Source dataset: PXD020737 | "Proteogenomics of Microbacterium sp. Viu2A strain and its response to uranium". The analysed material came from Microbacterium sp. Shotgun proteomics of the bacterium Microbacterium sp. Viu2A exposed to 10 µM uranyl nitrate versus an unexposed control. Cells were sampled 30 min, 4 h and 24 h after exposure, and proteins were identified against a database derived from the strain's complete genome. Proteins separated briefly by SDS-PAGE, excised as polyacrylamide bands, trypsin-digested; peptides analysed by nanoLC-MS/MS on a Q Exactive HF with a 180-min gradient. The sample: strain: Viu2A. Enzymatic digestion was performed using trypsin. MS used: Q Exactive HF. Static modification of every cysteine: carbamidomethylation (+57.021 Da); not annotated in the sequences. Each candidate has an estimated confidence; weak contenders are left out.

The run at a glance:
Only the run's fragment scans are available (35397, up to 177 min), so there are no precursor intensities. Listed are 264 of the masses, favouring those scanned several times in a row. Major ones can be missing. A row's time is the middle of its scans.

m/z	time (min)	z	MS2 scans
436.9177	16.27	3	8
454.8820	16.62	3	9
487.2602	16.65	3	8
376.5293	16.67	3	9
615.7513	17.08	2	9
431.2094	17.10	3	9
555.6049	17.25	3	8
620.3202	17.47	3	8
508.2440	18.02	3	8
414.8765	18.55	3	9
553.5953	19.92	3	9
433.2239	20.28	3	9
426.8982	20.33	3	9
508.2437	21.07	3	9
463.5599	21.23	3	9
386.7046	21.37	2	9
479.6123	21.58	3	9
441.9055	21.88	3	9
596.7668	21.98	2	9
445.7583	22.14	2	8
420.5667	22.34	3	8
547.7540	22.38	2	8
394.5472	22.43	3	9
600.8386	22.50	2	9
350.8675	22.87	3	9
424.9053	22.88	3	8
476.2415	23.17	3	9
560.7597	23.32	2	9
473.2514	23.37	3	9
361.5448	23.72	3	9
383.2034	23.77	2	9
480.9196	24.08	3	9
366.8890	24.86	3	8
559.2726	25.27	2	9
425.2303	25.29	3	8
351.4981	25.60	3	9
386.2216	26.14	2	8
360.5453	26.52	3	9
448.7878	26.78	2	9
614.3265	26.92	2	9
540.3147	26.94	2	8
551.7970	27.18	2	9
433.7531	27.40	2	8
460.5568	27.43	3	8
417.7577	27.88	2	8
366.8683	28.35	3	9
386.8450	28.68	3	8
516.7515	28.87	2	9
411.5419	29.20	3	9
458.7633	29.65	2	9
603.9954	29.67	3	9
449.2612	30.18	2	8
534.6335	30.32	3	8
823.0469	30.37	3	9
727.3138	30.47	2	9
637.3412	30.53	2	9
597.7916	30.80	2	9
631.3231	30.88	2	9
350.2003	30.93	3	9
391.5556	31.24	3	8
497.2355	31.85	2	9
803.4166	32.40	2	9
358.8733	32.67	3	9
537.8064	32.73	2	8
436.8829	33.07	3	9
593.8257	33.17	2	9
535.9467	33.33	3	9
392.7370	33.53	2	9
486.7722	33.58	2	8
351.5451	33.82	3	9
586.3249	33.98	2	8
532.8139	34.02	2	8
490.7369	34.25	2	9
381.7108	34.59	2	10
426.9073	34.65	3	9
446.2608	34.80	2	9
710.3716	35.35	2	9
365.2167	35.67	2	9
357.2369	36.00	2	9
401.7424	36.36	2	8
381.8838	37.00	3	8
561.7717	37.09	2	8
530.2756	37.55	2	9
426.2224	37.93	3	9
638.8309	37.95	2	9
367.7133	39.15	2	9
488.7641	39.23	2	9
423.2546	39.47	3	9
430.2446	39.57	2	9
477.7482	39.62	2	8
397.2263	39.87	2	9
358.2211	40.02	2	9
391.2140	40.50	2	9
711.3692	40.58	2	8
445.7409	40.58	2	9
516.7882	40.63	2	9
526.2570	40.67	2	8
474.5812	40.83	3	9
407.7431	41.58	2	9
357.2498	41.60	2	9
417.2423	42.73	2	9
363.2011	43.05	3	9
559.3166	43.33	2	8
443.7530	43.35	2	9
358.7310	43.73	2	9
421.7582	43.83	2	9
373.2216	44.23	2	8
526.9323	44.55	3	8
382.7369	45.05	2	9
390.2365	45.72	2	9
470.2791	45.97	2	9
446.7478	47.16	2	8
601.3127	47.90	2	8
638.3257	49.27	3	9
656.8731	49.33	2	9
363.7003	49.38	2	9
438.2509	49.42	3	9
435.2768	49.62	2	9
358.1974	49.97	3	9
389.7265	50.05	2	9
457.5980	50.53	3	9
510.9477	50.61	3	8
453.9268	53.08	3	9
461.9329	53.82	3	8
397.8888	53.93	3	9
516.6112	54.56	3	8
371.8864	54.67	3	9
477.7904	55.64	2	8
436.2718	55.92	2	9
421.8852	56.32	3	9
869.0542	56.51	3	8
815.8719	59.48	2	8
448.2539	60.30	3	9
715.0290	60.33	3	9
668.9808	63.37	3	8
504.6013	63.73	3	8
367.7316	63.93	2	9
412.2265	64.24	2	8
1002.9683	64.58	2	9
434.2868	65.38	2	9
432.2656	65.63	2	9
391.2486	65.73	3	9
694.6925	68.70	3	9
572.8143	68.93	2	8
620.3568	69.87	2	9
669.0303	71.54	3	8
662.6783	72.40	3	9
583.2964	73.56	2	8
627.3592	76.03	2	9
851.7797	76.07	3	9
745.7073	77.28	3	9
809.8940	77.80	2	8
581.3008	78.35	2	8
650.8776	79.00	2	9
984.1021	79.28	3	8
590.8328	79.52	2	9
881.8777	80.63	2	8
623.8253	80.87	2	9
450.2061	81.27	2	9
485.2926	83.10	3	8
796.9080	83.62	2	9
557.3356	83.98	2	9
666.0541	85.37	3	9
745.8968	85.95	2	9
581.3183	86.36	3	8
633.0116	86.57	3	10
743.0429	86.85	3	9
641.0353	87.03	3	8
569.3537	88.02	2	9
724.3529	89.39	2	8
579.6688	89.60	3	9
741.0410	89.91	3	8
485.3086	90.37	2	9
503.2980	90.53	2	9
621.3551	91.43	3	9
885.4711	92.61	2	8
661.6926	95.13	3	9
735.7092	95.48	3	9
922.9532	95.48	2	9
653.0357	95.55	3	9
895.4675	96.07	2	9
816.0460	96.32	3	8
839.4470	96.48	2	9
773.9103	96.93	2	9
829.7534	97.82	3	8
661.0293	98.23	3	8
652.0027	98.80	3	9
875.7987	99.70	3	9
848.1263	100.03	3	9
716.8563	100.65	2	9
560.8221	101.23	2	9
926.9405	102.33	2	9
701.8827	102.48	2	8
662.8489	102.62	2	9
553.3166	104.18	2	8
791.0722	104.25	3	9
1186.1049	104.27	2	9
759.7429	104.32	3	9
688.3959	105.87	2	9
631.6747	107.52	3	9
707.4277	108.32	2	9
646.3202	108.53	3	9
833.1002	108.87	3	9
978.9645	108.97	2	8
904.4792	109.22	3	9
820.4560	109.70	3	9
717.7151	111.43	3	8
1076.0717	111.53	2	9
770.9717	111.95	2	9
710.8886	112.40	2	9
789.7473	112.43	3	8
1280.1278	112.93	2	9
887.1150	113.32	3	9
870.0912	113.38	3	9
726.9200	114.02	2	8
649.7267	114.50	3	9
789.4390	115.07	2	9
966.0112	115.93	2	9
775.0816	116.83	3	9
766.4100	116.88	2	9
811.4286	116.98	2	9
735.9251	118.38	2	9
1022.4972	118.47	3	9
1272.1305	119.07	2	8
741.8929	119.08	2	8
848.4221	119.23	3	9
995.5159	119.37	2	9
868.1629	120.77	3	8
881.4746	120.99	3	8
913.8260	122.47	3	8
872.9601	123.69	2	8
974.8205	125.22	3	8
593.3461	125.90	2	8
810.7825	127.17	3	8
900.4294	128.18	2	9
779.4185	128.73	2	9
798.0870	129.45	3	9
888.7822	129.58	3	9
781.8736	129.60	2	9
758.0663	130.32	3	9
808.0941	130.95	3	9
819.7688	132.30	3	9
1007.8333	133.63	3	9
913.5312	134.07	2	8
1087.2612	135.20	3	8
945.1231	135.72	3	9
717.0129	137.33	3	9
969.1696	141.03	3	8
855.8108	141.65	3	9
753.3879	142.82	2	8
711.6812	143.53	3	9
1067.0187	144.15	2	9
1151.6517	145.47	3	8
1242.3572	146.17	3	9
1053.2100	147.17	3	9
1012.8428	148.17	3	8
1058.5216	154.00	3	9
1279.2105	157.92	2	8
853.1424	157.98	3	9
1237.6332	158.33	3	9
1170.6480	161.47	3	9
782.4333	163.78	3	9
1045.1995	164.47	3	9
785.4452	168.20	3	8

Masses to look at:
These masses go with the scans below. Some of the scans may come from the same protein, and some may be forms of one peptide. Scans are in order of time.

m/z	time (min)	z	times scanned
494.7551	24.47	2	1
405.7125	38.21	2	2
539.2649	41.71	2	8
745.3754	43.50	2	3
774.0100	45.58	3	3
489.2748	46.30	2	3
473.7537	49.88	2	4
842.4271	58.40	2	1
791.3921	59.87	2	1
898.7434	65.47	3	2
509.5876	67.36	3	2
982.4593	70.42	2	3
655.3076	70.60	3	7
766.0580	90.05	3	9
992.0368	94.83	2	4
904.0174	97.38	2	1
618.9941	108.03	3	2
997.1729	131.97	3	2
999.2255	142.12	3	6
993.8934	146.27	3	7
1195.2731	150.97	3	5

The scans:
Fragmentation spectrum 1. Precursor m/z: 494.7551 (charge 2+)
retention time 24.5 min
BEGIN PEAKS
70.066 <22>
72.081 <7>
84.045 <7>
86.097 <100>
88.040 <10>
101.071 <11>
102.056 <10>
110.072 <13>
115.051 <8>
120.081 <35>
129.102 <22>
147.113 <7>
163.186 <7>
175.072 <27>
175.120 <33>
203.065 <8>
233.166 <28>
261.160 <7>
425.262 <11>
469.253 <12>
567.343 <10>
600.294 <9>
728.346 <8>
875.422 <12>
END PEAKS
Matched peaks: 84.045 immonium Q-NH3, 86.097 immonium L/I, 101.071 immonium Q, 110.072 immonium H, 120.081 immonium F, 129.102 y1-H2O, 147.113 y1, 233.166 a2, 261.160 b2, 469.253 y4, 600.294 y5, 875.422 y7
Possible identities: {"IFQMHANK": "99%"}

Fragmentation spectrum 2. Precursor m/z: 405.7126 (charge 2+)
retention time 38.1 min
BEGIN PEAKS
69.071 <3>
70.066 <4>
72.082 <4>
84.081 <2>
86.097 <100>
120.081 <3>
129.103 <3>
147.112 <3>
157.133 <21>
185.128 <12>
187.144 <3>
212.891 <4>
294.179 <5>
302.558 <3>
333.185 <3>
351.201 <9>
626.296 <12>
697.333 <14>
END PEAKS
Matched peaks: 84.081 immonium K-NH3, 86.097 immonium L/I, 120.081 immonium F, 129.103 y1-H2O, 147.112 y1, 157.133 a2, 185.128 b2, 294.179 y2, 351.201 y3, 626.296 y6, 697.333 y7
Possible identities: {"IAGSMGFK": "99%"}

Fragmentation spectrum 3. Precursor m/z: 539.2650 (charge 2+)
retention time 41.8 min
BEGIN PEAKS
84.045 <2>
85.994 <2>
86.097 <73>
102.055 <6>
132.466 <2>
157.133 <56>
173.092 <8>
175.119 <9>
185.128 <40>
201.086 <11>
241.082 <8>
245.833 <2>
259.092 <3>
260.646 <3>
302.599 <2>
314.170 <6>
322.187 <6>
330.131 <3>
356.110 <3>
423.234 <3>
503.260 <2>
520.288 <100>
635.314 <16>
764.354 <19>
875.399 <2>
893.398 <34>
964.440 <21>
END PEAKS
Matched peaks: 84.045 immonium E-H2O, 86.097 immonium L/I, 102.055 immonium E, 157.133 a2, 173.092 int AE-CO, 175.119 y1, 185.128 b2, 201.086 int AE, 241.082 int EE-H2O, 259.092 int EE, 260.646 y4++, 314.170 b3, 322.187 y2, 330.131 int AEE, 423.234 y3, 503.260 y4-NH3, 520.288 y4, 635.314 y5, 764.354 y6, 893.398 y7, 964.440 y8
Possible identities: {"LAEEDPTFR": "99%"}

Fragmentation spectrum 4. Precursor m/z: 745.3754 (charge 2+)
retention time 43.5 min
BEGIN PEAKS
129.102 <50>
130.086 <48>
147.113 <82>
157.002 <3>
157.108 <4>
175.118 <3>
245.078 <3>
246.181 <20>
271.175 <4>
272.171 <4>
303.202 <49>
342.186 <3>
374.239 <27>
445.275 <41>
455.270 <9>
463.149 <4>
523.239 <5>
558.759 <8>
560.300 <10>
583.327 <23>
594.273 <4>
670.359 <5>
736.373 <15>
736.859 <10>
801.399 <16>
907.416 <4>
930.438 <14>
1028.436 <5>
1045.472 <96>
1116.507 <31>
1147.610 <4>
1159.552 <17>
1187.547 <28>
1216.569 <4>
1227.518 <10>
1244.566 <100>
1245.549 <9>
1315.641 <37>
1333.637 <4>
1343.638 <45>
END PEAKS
Matched peaks: 129.102 y1-H2O, 130.086 y1-NH3, 147.113 y1, 245.078 int ED, 246.181 y2, 303.202 y3, 342.186 b3, 374.239 y4, 445.275 y5, 455.270 b4, 463.149 int SMED, 523.239 b9++, 558.759 b10++, 560.300 y6, 583.327 b5, 594.273 b11++, 670.359 b6, 736.373 prec-H2O++, 736.859 prec-NH3++, 801.399 b7, 907.416 y9, 930.438 b8, 1028.436 b9-NH3, 1045.472 b9, 1116.507 b10, 1159.552 a11, 1187.547 b11, 1216.569 a12, 1244.566 b12, 1315.641 y13-H2O, 1333.637 y13, 1343.638 b13
Possible identities: {"RGQIQSMEDAAGVK": "99%"}

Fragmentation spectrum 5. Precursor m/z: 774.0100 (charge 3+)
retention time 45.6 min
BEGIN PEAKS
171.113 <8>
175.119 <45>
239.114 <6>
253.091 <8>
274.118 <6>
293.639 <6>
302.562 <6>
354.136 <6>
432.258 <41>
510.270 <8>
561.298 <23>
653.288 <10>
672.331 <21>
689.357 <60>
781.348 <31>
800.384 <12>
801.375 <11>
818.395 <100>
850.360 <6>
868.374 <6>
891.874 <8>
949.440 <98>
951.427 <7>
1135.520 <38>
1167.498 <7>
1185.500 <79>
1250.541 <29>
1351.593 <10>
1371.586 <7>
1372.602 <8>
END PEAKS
Matched peaks: 171.113 b2, 175.119 y1, 239.114 int TH, 253.091 int HD, 432.258 y3, 561.298 y4, 653.288 b6, 672.331 y5-NH3, 689.357 y5, 781.348 b8, 800.384 y6-H2O, 801.375 y6-NH3, 818.395 y6, 850.360 b9-H2O, 868.374 b9, 891.874 y15++, 949.440 y7, 1135.520 y8, 1167.498 b12-H2O, 1185.500 b12, 1250.541 y9, 1351.593 y10, 1371.586 b13
Possible identities: {"LGETHDGASTTDWMEQEKER": "99%"}

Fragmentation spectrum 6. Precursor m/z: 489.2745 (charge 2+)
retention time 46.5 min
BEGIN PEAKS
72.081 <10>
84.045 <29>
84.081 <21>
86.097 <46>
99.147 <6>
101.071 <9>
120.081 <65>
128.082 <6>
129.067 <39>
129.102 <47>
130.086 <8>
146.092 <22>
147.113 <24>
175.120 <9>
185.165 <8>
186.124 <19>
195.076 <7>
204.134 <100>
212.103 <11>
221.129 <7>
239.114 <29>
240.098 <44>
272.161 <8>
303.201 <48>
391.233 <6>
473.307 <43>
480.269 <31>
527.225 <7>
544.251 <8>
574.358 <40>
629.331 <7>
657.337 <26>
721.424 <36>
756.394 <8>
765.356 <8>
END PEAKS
Matched peaks: 72.081 immonium V, 84.045 immonium Q-NH3, 84.081 immonium K-NH3, 86.097 immonium L/I, 101.071 a1, 120.081 immonium F, 129.102 y1-H2O, 130.086 y1-NH3, 147.113 y1, 186.124 y2-H2O, 204.134 y2, 239.114 b2-H2O, 240.098 b2-NH3, 272.161 int TGL, 303.201 y3, 473.307 y5, 480.269 prec-H2O++, 544.251 b5-H2O, 574.358 y6, 657.337 b6-H2O, 721.424 y7, 756.394 b7-H2O
Possible identities: {"QQFTGLVGK": "99%"}

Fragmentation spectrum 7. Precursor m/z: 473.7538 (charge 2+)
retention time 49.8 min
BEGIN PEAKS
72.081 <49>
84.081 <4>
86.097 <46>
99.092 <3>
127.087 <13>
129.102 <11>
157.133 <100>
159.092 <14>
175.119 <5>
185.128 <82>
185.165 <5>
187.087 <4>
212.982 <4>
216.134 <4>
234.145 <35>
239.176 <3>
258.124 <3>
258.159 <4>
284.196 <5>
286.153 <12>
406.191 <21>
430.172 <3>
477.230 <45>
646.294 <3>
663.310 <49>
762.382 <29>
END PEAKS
Matched peaks: 72.081 immonium V, 84.081 immonium K-NH3, 86.097 immonium L/I, 129.102 y1-H2O, 157.133 a2, 159.092 immonium W, 185.128 b2, 216.134 y2-H2O, 234.145 y2, 258.124 int WA, 258.159 int VW-CO, 284.196 b3, 286.153 int VW, 406.191 y4, 430.172 int WAGD, 477.230 y5, 663.310 y6, 762.382 y7
Possible identities: {"ALVWAGDSK": "99%"}

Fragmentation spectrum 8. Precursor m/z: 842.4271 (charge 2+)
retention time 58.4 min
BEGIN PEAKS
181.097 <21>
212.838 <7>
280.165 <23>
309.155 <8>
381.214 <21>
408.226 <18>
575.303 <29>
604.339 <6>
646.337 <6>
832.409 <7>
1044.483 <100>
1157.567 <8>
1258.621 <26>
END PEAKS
Matched peaks: 309.155 b4-H2O, 408.226 b5-H2O, 575.303 y5, 646.337 y6, 832.409 y8, 1044.483 y10, 1157.567 y11, 1258.621 y12
Possible identities: {"GAPTVTIPDGEAPTETK": "90%"}

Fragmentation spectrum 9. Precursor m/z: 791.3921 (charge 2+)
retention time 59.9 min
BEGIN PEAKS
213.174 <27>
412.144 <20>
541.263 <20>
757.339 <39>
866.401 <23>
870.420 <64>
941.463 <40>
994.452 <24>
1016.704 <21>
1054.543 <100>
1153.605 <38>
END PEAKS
Matched peaks: 412.144 b5-NH3, 541.263 y5, 757.339 y7, 870.420 y8, 941.463 y9, 1054.543 y10, 1153.605 y11
Possible identities: {"AGNGEVIAISEGYSSK": "90%"}

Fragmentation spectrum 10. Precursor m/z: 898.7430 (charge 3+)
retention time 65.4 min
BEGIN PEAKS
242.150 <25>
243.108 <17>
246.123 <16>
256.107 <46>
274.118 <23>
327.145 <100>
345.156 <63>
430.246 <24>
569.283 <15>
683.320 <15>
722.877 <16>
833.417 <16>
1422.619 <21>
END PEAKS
Matched peaks: 242.150 int LQ, 243.108 int QN, 246.123 a2, 256.107 b2-H2O, 274.118 b2, 327.145 b3-H2O, 345.156 b3, 683.320 y12++, 1422.619 y13
Possible identities: {"WSALQNITDQDGTEESRAAEKEES": "60%"}

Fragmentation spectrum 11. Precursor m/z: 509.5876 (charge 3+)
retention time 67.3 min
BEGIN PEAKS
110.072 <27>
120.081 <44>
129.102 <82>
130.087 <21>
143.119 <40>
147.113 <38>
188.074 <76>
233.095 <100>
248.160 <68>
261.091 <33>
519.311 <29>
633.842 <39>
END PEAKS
Matched peaks: 120.081 immonium F, 129.102 y1-H2O, 130.087 y1-NH3, 147.113 y1, 233.095 a2, 248.160 y2, 261.091 b2, 519.311 y5, 633.842 y11++
Possible identities: {"MEFSERLDSLATK": "90%"}

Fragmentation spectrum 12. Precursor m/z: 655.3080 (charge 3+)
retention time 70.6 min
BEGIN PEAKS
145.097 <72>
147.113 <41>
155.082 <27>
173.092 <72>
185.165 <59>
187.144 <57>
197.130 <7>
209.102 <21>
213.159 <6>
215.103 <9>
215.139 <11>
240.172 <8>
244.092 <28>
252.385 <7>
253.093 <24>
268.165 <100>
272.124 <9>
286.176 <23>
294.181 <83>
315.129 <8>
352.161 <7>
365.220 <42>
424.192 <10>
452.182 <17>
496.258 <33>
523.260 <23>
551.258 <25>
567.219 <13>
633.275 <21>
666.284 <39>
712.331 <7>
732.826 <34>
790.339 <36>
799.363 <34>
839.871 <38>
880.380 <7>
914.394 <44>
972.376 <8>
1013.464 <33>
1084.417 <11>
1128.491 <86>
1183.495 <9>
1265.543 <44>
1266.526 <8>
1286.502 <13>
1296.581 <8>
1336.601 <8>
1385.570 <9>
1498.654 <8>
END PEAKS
Matched peaks: 145.097 a2, 147.113 y1, 155.082 b2-H2O, 173.092 b2, 185.165 int IV-CO, 187.144 int TI-CO, 197.130 int TI-H2O, 209.102 int AH, 213.159 int IV, 215.103 int VD, 215.139 int TI, 244.092 int DGA, 253.093 int HD, 268.165 b3-H2O, 272.124 int VDG, 286.176 b3, 294.181 y2, 315.129 int DGAA, 352.161 int HDV, 365.220 y3, 496.258 y4, 633.275 y11++, 712.331 y6, 732.826 y14++, 790.339 y15++, 799.363 y7, 839.871 y16++, 914.394 y8, 1013.464 y9, 1128.491 y10, 1265.543 y11, 1336.601 y12
Possible identities: {"ATIVDGAAHDVDSSEMAFK": "99%"}

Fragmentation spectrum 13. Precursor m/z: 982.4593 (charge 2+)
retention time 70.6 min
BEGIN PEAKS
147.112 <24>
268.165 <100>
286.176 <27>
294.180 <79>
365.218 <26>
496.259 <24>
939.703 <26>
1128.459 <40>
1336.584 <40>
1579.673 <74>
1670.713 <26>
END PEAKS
Same neutral mass as scan 12, in a different charge state and at about the same time. Shared peaks include scan 12's b3, y1, y2, y3, y4 and y12.
Matched peaks: 147.112 y1, 268.165 b3-H2O, 286.176 b3, 294.180 y2, 365.218 y3, 496.259 y4, 1336.584 y12, 1579.673 y15, 1670.713 b17
Possible identities: {"ATIVDGAAHDVDSSEMAFK": "90%"}

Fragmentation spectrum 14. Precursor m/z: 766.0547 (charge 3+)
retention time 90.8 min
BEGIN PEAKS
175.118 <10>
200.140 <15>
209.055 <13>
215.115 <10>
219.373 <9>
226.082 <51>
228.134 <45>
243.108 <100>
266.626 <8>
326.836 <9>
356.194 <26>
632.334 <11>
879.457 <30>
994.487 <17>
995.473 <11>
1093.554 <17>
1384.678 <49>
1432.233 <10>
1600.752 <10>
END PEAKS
Matched peaks: 175.118 y1, 200.140 int IN-CO, 215.115 a2, 226.082 b2-NH3, 228.134 int IN, 243.108 b2, 356.194 b3, 879.457 y7, 994.487 y8, 1093.554 y9, 1384.678 y12, 1600.752 y14
Possible identities: {"NQINIIDTPGHVDFTVEVER": "90%"}

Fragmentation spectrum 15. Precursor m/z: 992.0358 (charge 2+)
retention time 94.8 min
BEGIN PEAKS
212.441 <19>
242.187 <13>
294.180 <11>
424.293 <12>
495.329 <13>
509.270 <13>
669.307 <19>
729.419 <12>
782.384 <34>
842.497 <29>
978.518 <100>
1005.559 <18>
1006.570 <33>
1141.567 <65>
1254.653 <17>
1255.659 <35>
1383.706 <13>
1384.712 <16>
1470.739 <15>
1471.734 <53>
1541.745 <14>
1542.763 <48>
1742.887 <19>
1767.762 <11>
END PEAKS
Matched peaks: 242.187 b2, 294.180 y2, 424.293 b4-H2O, 495.329 b5-H2O, 509.270 y5, 669.307 y6, 729.419 b7, 782.384 y7, 842.497 b8, 978.518 y9, 1005.559 b9, 1141.567 y10, 1254.653 y11, 1383.706 y12, 1384.712 y12 isotope, 1470.739 y13, 1541.745 y14
Possible identities: {"KLTVASEIYPVLCGSAFK": "99%"}

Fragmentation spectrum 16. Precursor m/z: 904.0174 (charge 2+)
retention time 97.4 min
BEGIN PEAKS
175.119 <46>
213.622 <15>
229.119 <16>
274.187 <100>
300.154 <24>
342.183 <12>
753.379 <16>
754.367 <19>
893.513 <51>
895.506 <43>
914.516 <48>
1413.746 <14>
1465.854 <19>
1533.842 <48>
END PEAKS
Matched peaks: 175.119 y1, 229.119 int VE, 274.187 y2, 300.154 int AVE, 342.183 b3, 893.513 b8, 895.506 prec-NH3++, 914.516 y8, 1465.854 y13, 1533.842 b14
Possible identities: {"RANPVLLEPLMAVEVR": "90%"}

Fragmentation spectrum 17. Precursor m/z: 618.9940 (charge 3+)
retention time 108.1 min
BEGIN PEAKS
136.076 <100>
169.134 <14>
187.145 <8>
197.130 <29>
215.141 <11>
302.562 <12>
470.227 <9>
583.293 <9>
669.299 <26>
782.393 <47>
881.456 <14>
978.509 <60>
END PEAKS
Against scan 15, the neutral mass is about 128.10 Da lighter. The peaks in common include scan 15's y6, y7 and y9.
Matched peaks: 136.076 immonium Y, 187.145 a2, 197.130 b2-H2O, 215.141 b2, 669.299 y6, 782.393 y7, 881.456 y8, 978.509 y9
Possible identities: {"LTVASEIYPVLCGSAFK": "90%"}

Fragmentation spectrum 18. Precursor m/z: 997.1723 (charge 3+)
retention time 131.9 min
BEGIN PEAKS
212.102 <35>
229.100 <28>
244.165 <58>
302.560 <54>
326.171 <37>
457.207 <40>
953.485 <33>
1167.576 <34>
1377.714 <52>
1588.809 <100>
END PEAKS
Matched peaks: 244.165 y2, 953.485 y9, 1167.576 y11, 1377.714 y13, 1588.809 y15
Possible identities: {"GVQPMLDAVVDYLPNPLDVGSIEAHDPK": "60%"}

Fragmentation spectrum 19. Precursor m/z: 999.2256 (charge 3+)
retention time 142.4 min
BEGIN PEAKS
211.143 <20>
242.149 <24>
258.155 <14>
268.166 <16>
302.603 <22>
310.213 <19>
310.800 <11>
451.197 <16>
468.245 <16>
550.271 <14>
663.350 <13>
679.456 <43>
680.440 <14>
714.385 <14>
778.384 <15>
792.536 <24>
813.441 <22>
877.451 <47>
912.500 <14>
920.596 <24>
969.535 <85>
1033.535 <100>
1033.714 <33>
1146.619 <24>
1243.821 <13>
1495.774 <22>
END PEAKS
Matched peaks: 211.143 int PL, 242.149 b3, 258.155 y2-CH4SO, 268.166 int PIG, 310.213 int PLV, 451.197 y3, 468.245 int PIGAE, 550.271 y4, 663.350 y5, 679.456 b7, 714.385 y6-CH4SO, 778.384 y6, 792.536 b8, 877.451 y7, 920.596 b9, 969.535 y9-CH4SO, 1033.535 y9, 1146.619 y10, 1243.821 b12, 1495.774 y13
Possible identities: {"LGAKPLVIQLPIGAESDFIGVVDLVEM[+15.9949]R": "90%"}

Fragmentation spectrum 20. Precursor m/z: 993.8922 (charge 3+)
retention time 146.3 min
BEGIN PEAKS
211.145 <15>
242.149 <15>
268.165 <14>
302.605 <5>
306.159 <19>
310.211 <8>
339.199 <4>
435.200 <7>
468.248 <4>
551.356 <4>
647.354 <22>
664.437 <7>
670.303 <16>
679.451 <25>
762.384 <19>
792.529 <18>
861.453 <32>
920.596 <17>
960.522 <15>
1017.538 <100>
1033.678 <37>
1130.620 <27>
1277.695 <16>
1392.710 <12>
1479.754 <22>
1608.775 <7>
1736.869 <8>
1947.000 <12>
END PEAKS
Against scan 19, the neutral mass is about 16.00 Da lighter. The peaks in common include scan 19's b3, b7, b8 and b9. Moved by the same mass: that scan's y3 to 435.200, y5 to 647.354, y6 to 762.384, y7 to 861.453, y9 to 1017.538.
Matched peaks: 211.145 int PL, 242.149 b3, 268.165 int PIG, 306.159 y2, 310.211 int PLV, 435.200 y3, 468.248 int PIGAE, 551.356 int PLVIQ, 647.354 y5, 664.437 int PLVIQL, 679.451 b7, 762.384 y6, 792.529 b8, 861.453 y7, 920.596 b9, 960.522 y8, 1017.538 y9, 1033.678 b10, 1130.620 y10, 1277.695 y11, 1392.710 y12, 1479.754 y13, 1608.775 y14, 1736.869 y16, 1947.000 y18
Possible identities: {"LGAKPLVIQLPIGAESDFIGVVDLVEMR": "99%"}

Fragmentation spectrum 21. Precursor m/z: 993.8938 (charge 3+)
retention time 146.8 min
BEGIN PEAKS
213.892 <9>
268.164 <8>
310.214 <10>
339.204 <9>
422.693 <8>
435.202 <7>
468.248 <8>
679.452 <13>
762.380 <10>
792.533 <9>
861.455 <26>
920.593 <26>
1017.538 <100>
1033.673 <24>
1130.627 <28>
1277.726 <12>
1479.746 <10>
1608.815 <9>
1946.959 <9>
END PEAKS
The same precursor as scan 20. Shared peaks include scan 20's b9, b10, y3, y6, y7, y9, y10 and y13.
Matched peaks: 268.164 int PIG, 310.214 int PLV, 339.204 int QLP, 435.202 y3, 468.248 int PIGAE, 679.452 b7, 762.380 y6, 792.533 b8, 861.455 y7, 920.593 b9, 1017.538 y9, 1033.673 b10, 1130.627 y10, 1479.746 y13
Possible identities: {"LGAKPLVIQLPIGAESDFIGVVDLVEMR": "90%"}

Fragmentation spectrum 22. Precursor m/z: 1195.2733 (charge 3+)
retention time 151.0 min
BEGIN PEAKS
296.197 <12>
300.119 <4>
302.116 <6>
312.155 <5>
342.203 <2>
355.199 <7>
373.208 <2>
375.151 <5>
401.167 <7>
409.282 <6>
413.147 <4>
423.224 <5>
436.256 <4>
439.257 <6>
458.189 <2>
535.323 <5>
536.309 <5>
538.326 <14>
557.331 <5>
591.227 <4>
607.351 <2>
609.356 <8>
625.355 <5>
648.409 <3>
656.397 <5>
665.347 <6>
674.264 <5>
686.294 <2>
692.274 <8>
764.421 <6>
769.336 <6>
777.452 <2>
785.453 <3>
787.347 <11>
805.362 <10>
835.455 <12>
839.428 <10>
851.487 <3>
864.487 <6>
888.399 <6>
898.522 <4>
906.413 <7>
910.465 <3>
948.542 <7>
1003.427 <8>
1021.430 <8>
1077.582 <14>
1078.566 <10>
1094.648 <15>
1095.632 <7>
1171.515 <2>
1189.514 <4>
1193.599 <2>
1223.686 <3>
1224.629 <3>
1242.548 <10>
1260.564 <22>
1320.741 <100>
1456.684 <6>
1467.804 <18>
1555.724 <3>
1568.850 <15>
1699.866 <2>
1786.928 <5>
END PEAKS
Matched peaks: 296.197 int PVV, 300.119 b3-H2O, 342.203 int VLE, 355.199 y3-H2O, 373.208 y3, 375.151 int TTGD, 401.167 b4-H2O, 409.282 int PVVL, 423.224 int PEPV, 436.256 int PAAPV, 439.257 int EPVI, 458.189 b5-H2O, 535.323 int PAAPVV, 536.309 int PEPVI, 538.326 int PVVLE, 557.331 y5, 591.227 b6, 625.355 int PVVLES, 656.397 y6, 665.347 int PEPVIE, 674.264 b7-H2O, 692.274 b7, 785.453 y7, 787.347 b8-H2O, 805.362 b8, 888.399 b9-H2O, 898.522 y8, 906.413 b9, 1003.427 b10-H2O, 1021.430 b10, 1094.648 y10, 1171.515 b12-H2O, 1189.514 b12, 1223.686 y11, 1242.548 b13-H2O, 1260.564 b13, 1320.741 y12, 1456.684 b15, 1467.804 y13, 1555.724 b16, 1568.850 y14, 1786.928 y16
Possible identities: {"DTTTGDTLTDPAAPVVLESMTFPEPVIEVAIEPK": "99%"}

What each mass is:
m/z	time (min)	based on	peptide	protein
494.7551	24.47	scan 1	IFQMHANK	fusA
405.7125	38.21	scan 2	IAGSMGFK	fusA
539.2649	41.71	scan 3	LAEEDPTFR	fusA
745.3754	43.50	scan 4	RGQIQSMEDAAGVK	fusA
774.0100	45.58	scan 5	LGETHDGASTTDWMEQEKER	fusA
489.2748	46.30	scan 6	QQFTGLVGK	Type I restriction enzyme HsdR N-terminal domain-containing protein (A0AAJ5VBS8)
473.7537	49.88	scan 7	ALVWAGDSK	fusA
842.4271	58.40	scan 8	GAPTVTIPDGEAPTETK	Peptidyl-prolyl cis-trans isomerase (A0AAD3X4C4)
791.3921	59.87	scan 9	AGNGEVIAISEGYSSK	YegP family protein (A0AAJ5VCM3)
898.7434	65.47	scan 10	WSALQNITDQDGTEESRAAEKEES (uncertain)	DUF177 domain-containing protein (A0ACD4BAP4), if the peptide is right
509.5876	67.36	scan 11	MEFSERLDSLATK	Type I restriction enzyme HsdR N-terminal domain-containing protein (A0AAJ5VBS8)
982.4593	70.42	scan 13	ATIVDGAAHDVDSSEMAFK	fusA
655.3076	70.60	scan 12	ATIVDGAAHDVDSSEMAFK	fusA
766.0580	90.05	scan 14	NQINIIDTPGHVDFTVEVER	fusA
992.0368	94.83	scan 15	KLTVASEIYPVLCGSAFK	fusA
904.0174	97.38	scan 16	RANPVLLEPLMAVEVR	fusA
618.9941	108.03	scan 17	LTVASEIYPVLCGSAFK	fusA
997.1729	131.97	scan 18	GVQPMLDAVVDYLPNPLDVGSIEAHDPK (uncertain)	fusA, if the peptide is right
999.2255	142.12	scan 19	LGAKPLVIQLPIGAESDFIGVVDLVEM[+15.9949]R	fusA
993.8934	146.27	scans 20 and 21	LGAKPLVIQLPIGAESDFIGVVDLVEMR	fusA
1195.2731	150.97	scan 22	DTTTGDTLTDPAAPVVLESMTFPEPVIEVAIEPK	fusA

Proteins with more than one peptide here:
- Scans 1, 2, 3, 4, 5, 7, 12, 13, 14, 15, 16, 17, 19, 20, 21 and 22: 13 peptides of Elongation factor G (fusA, A0A4Y4B0X9, Microbacterium maritypicum). These scans cover residues 42-61, 77-96, 157-193, 254-271, 363-370, 390-423, 438-446, 575-601, 606-621 and 638-651 of its 704 residues. Scan 18 may belong here too.
- Scans 6 and 11: 2 peptides of Type I restriction enzyme HsdR N-terminal domain-containing protein (PWF71_01115, A0AAJ5VBS8, Microbacterium maritypicum). These scans cover residues 1-13 and 210-218 of its 361 residues.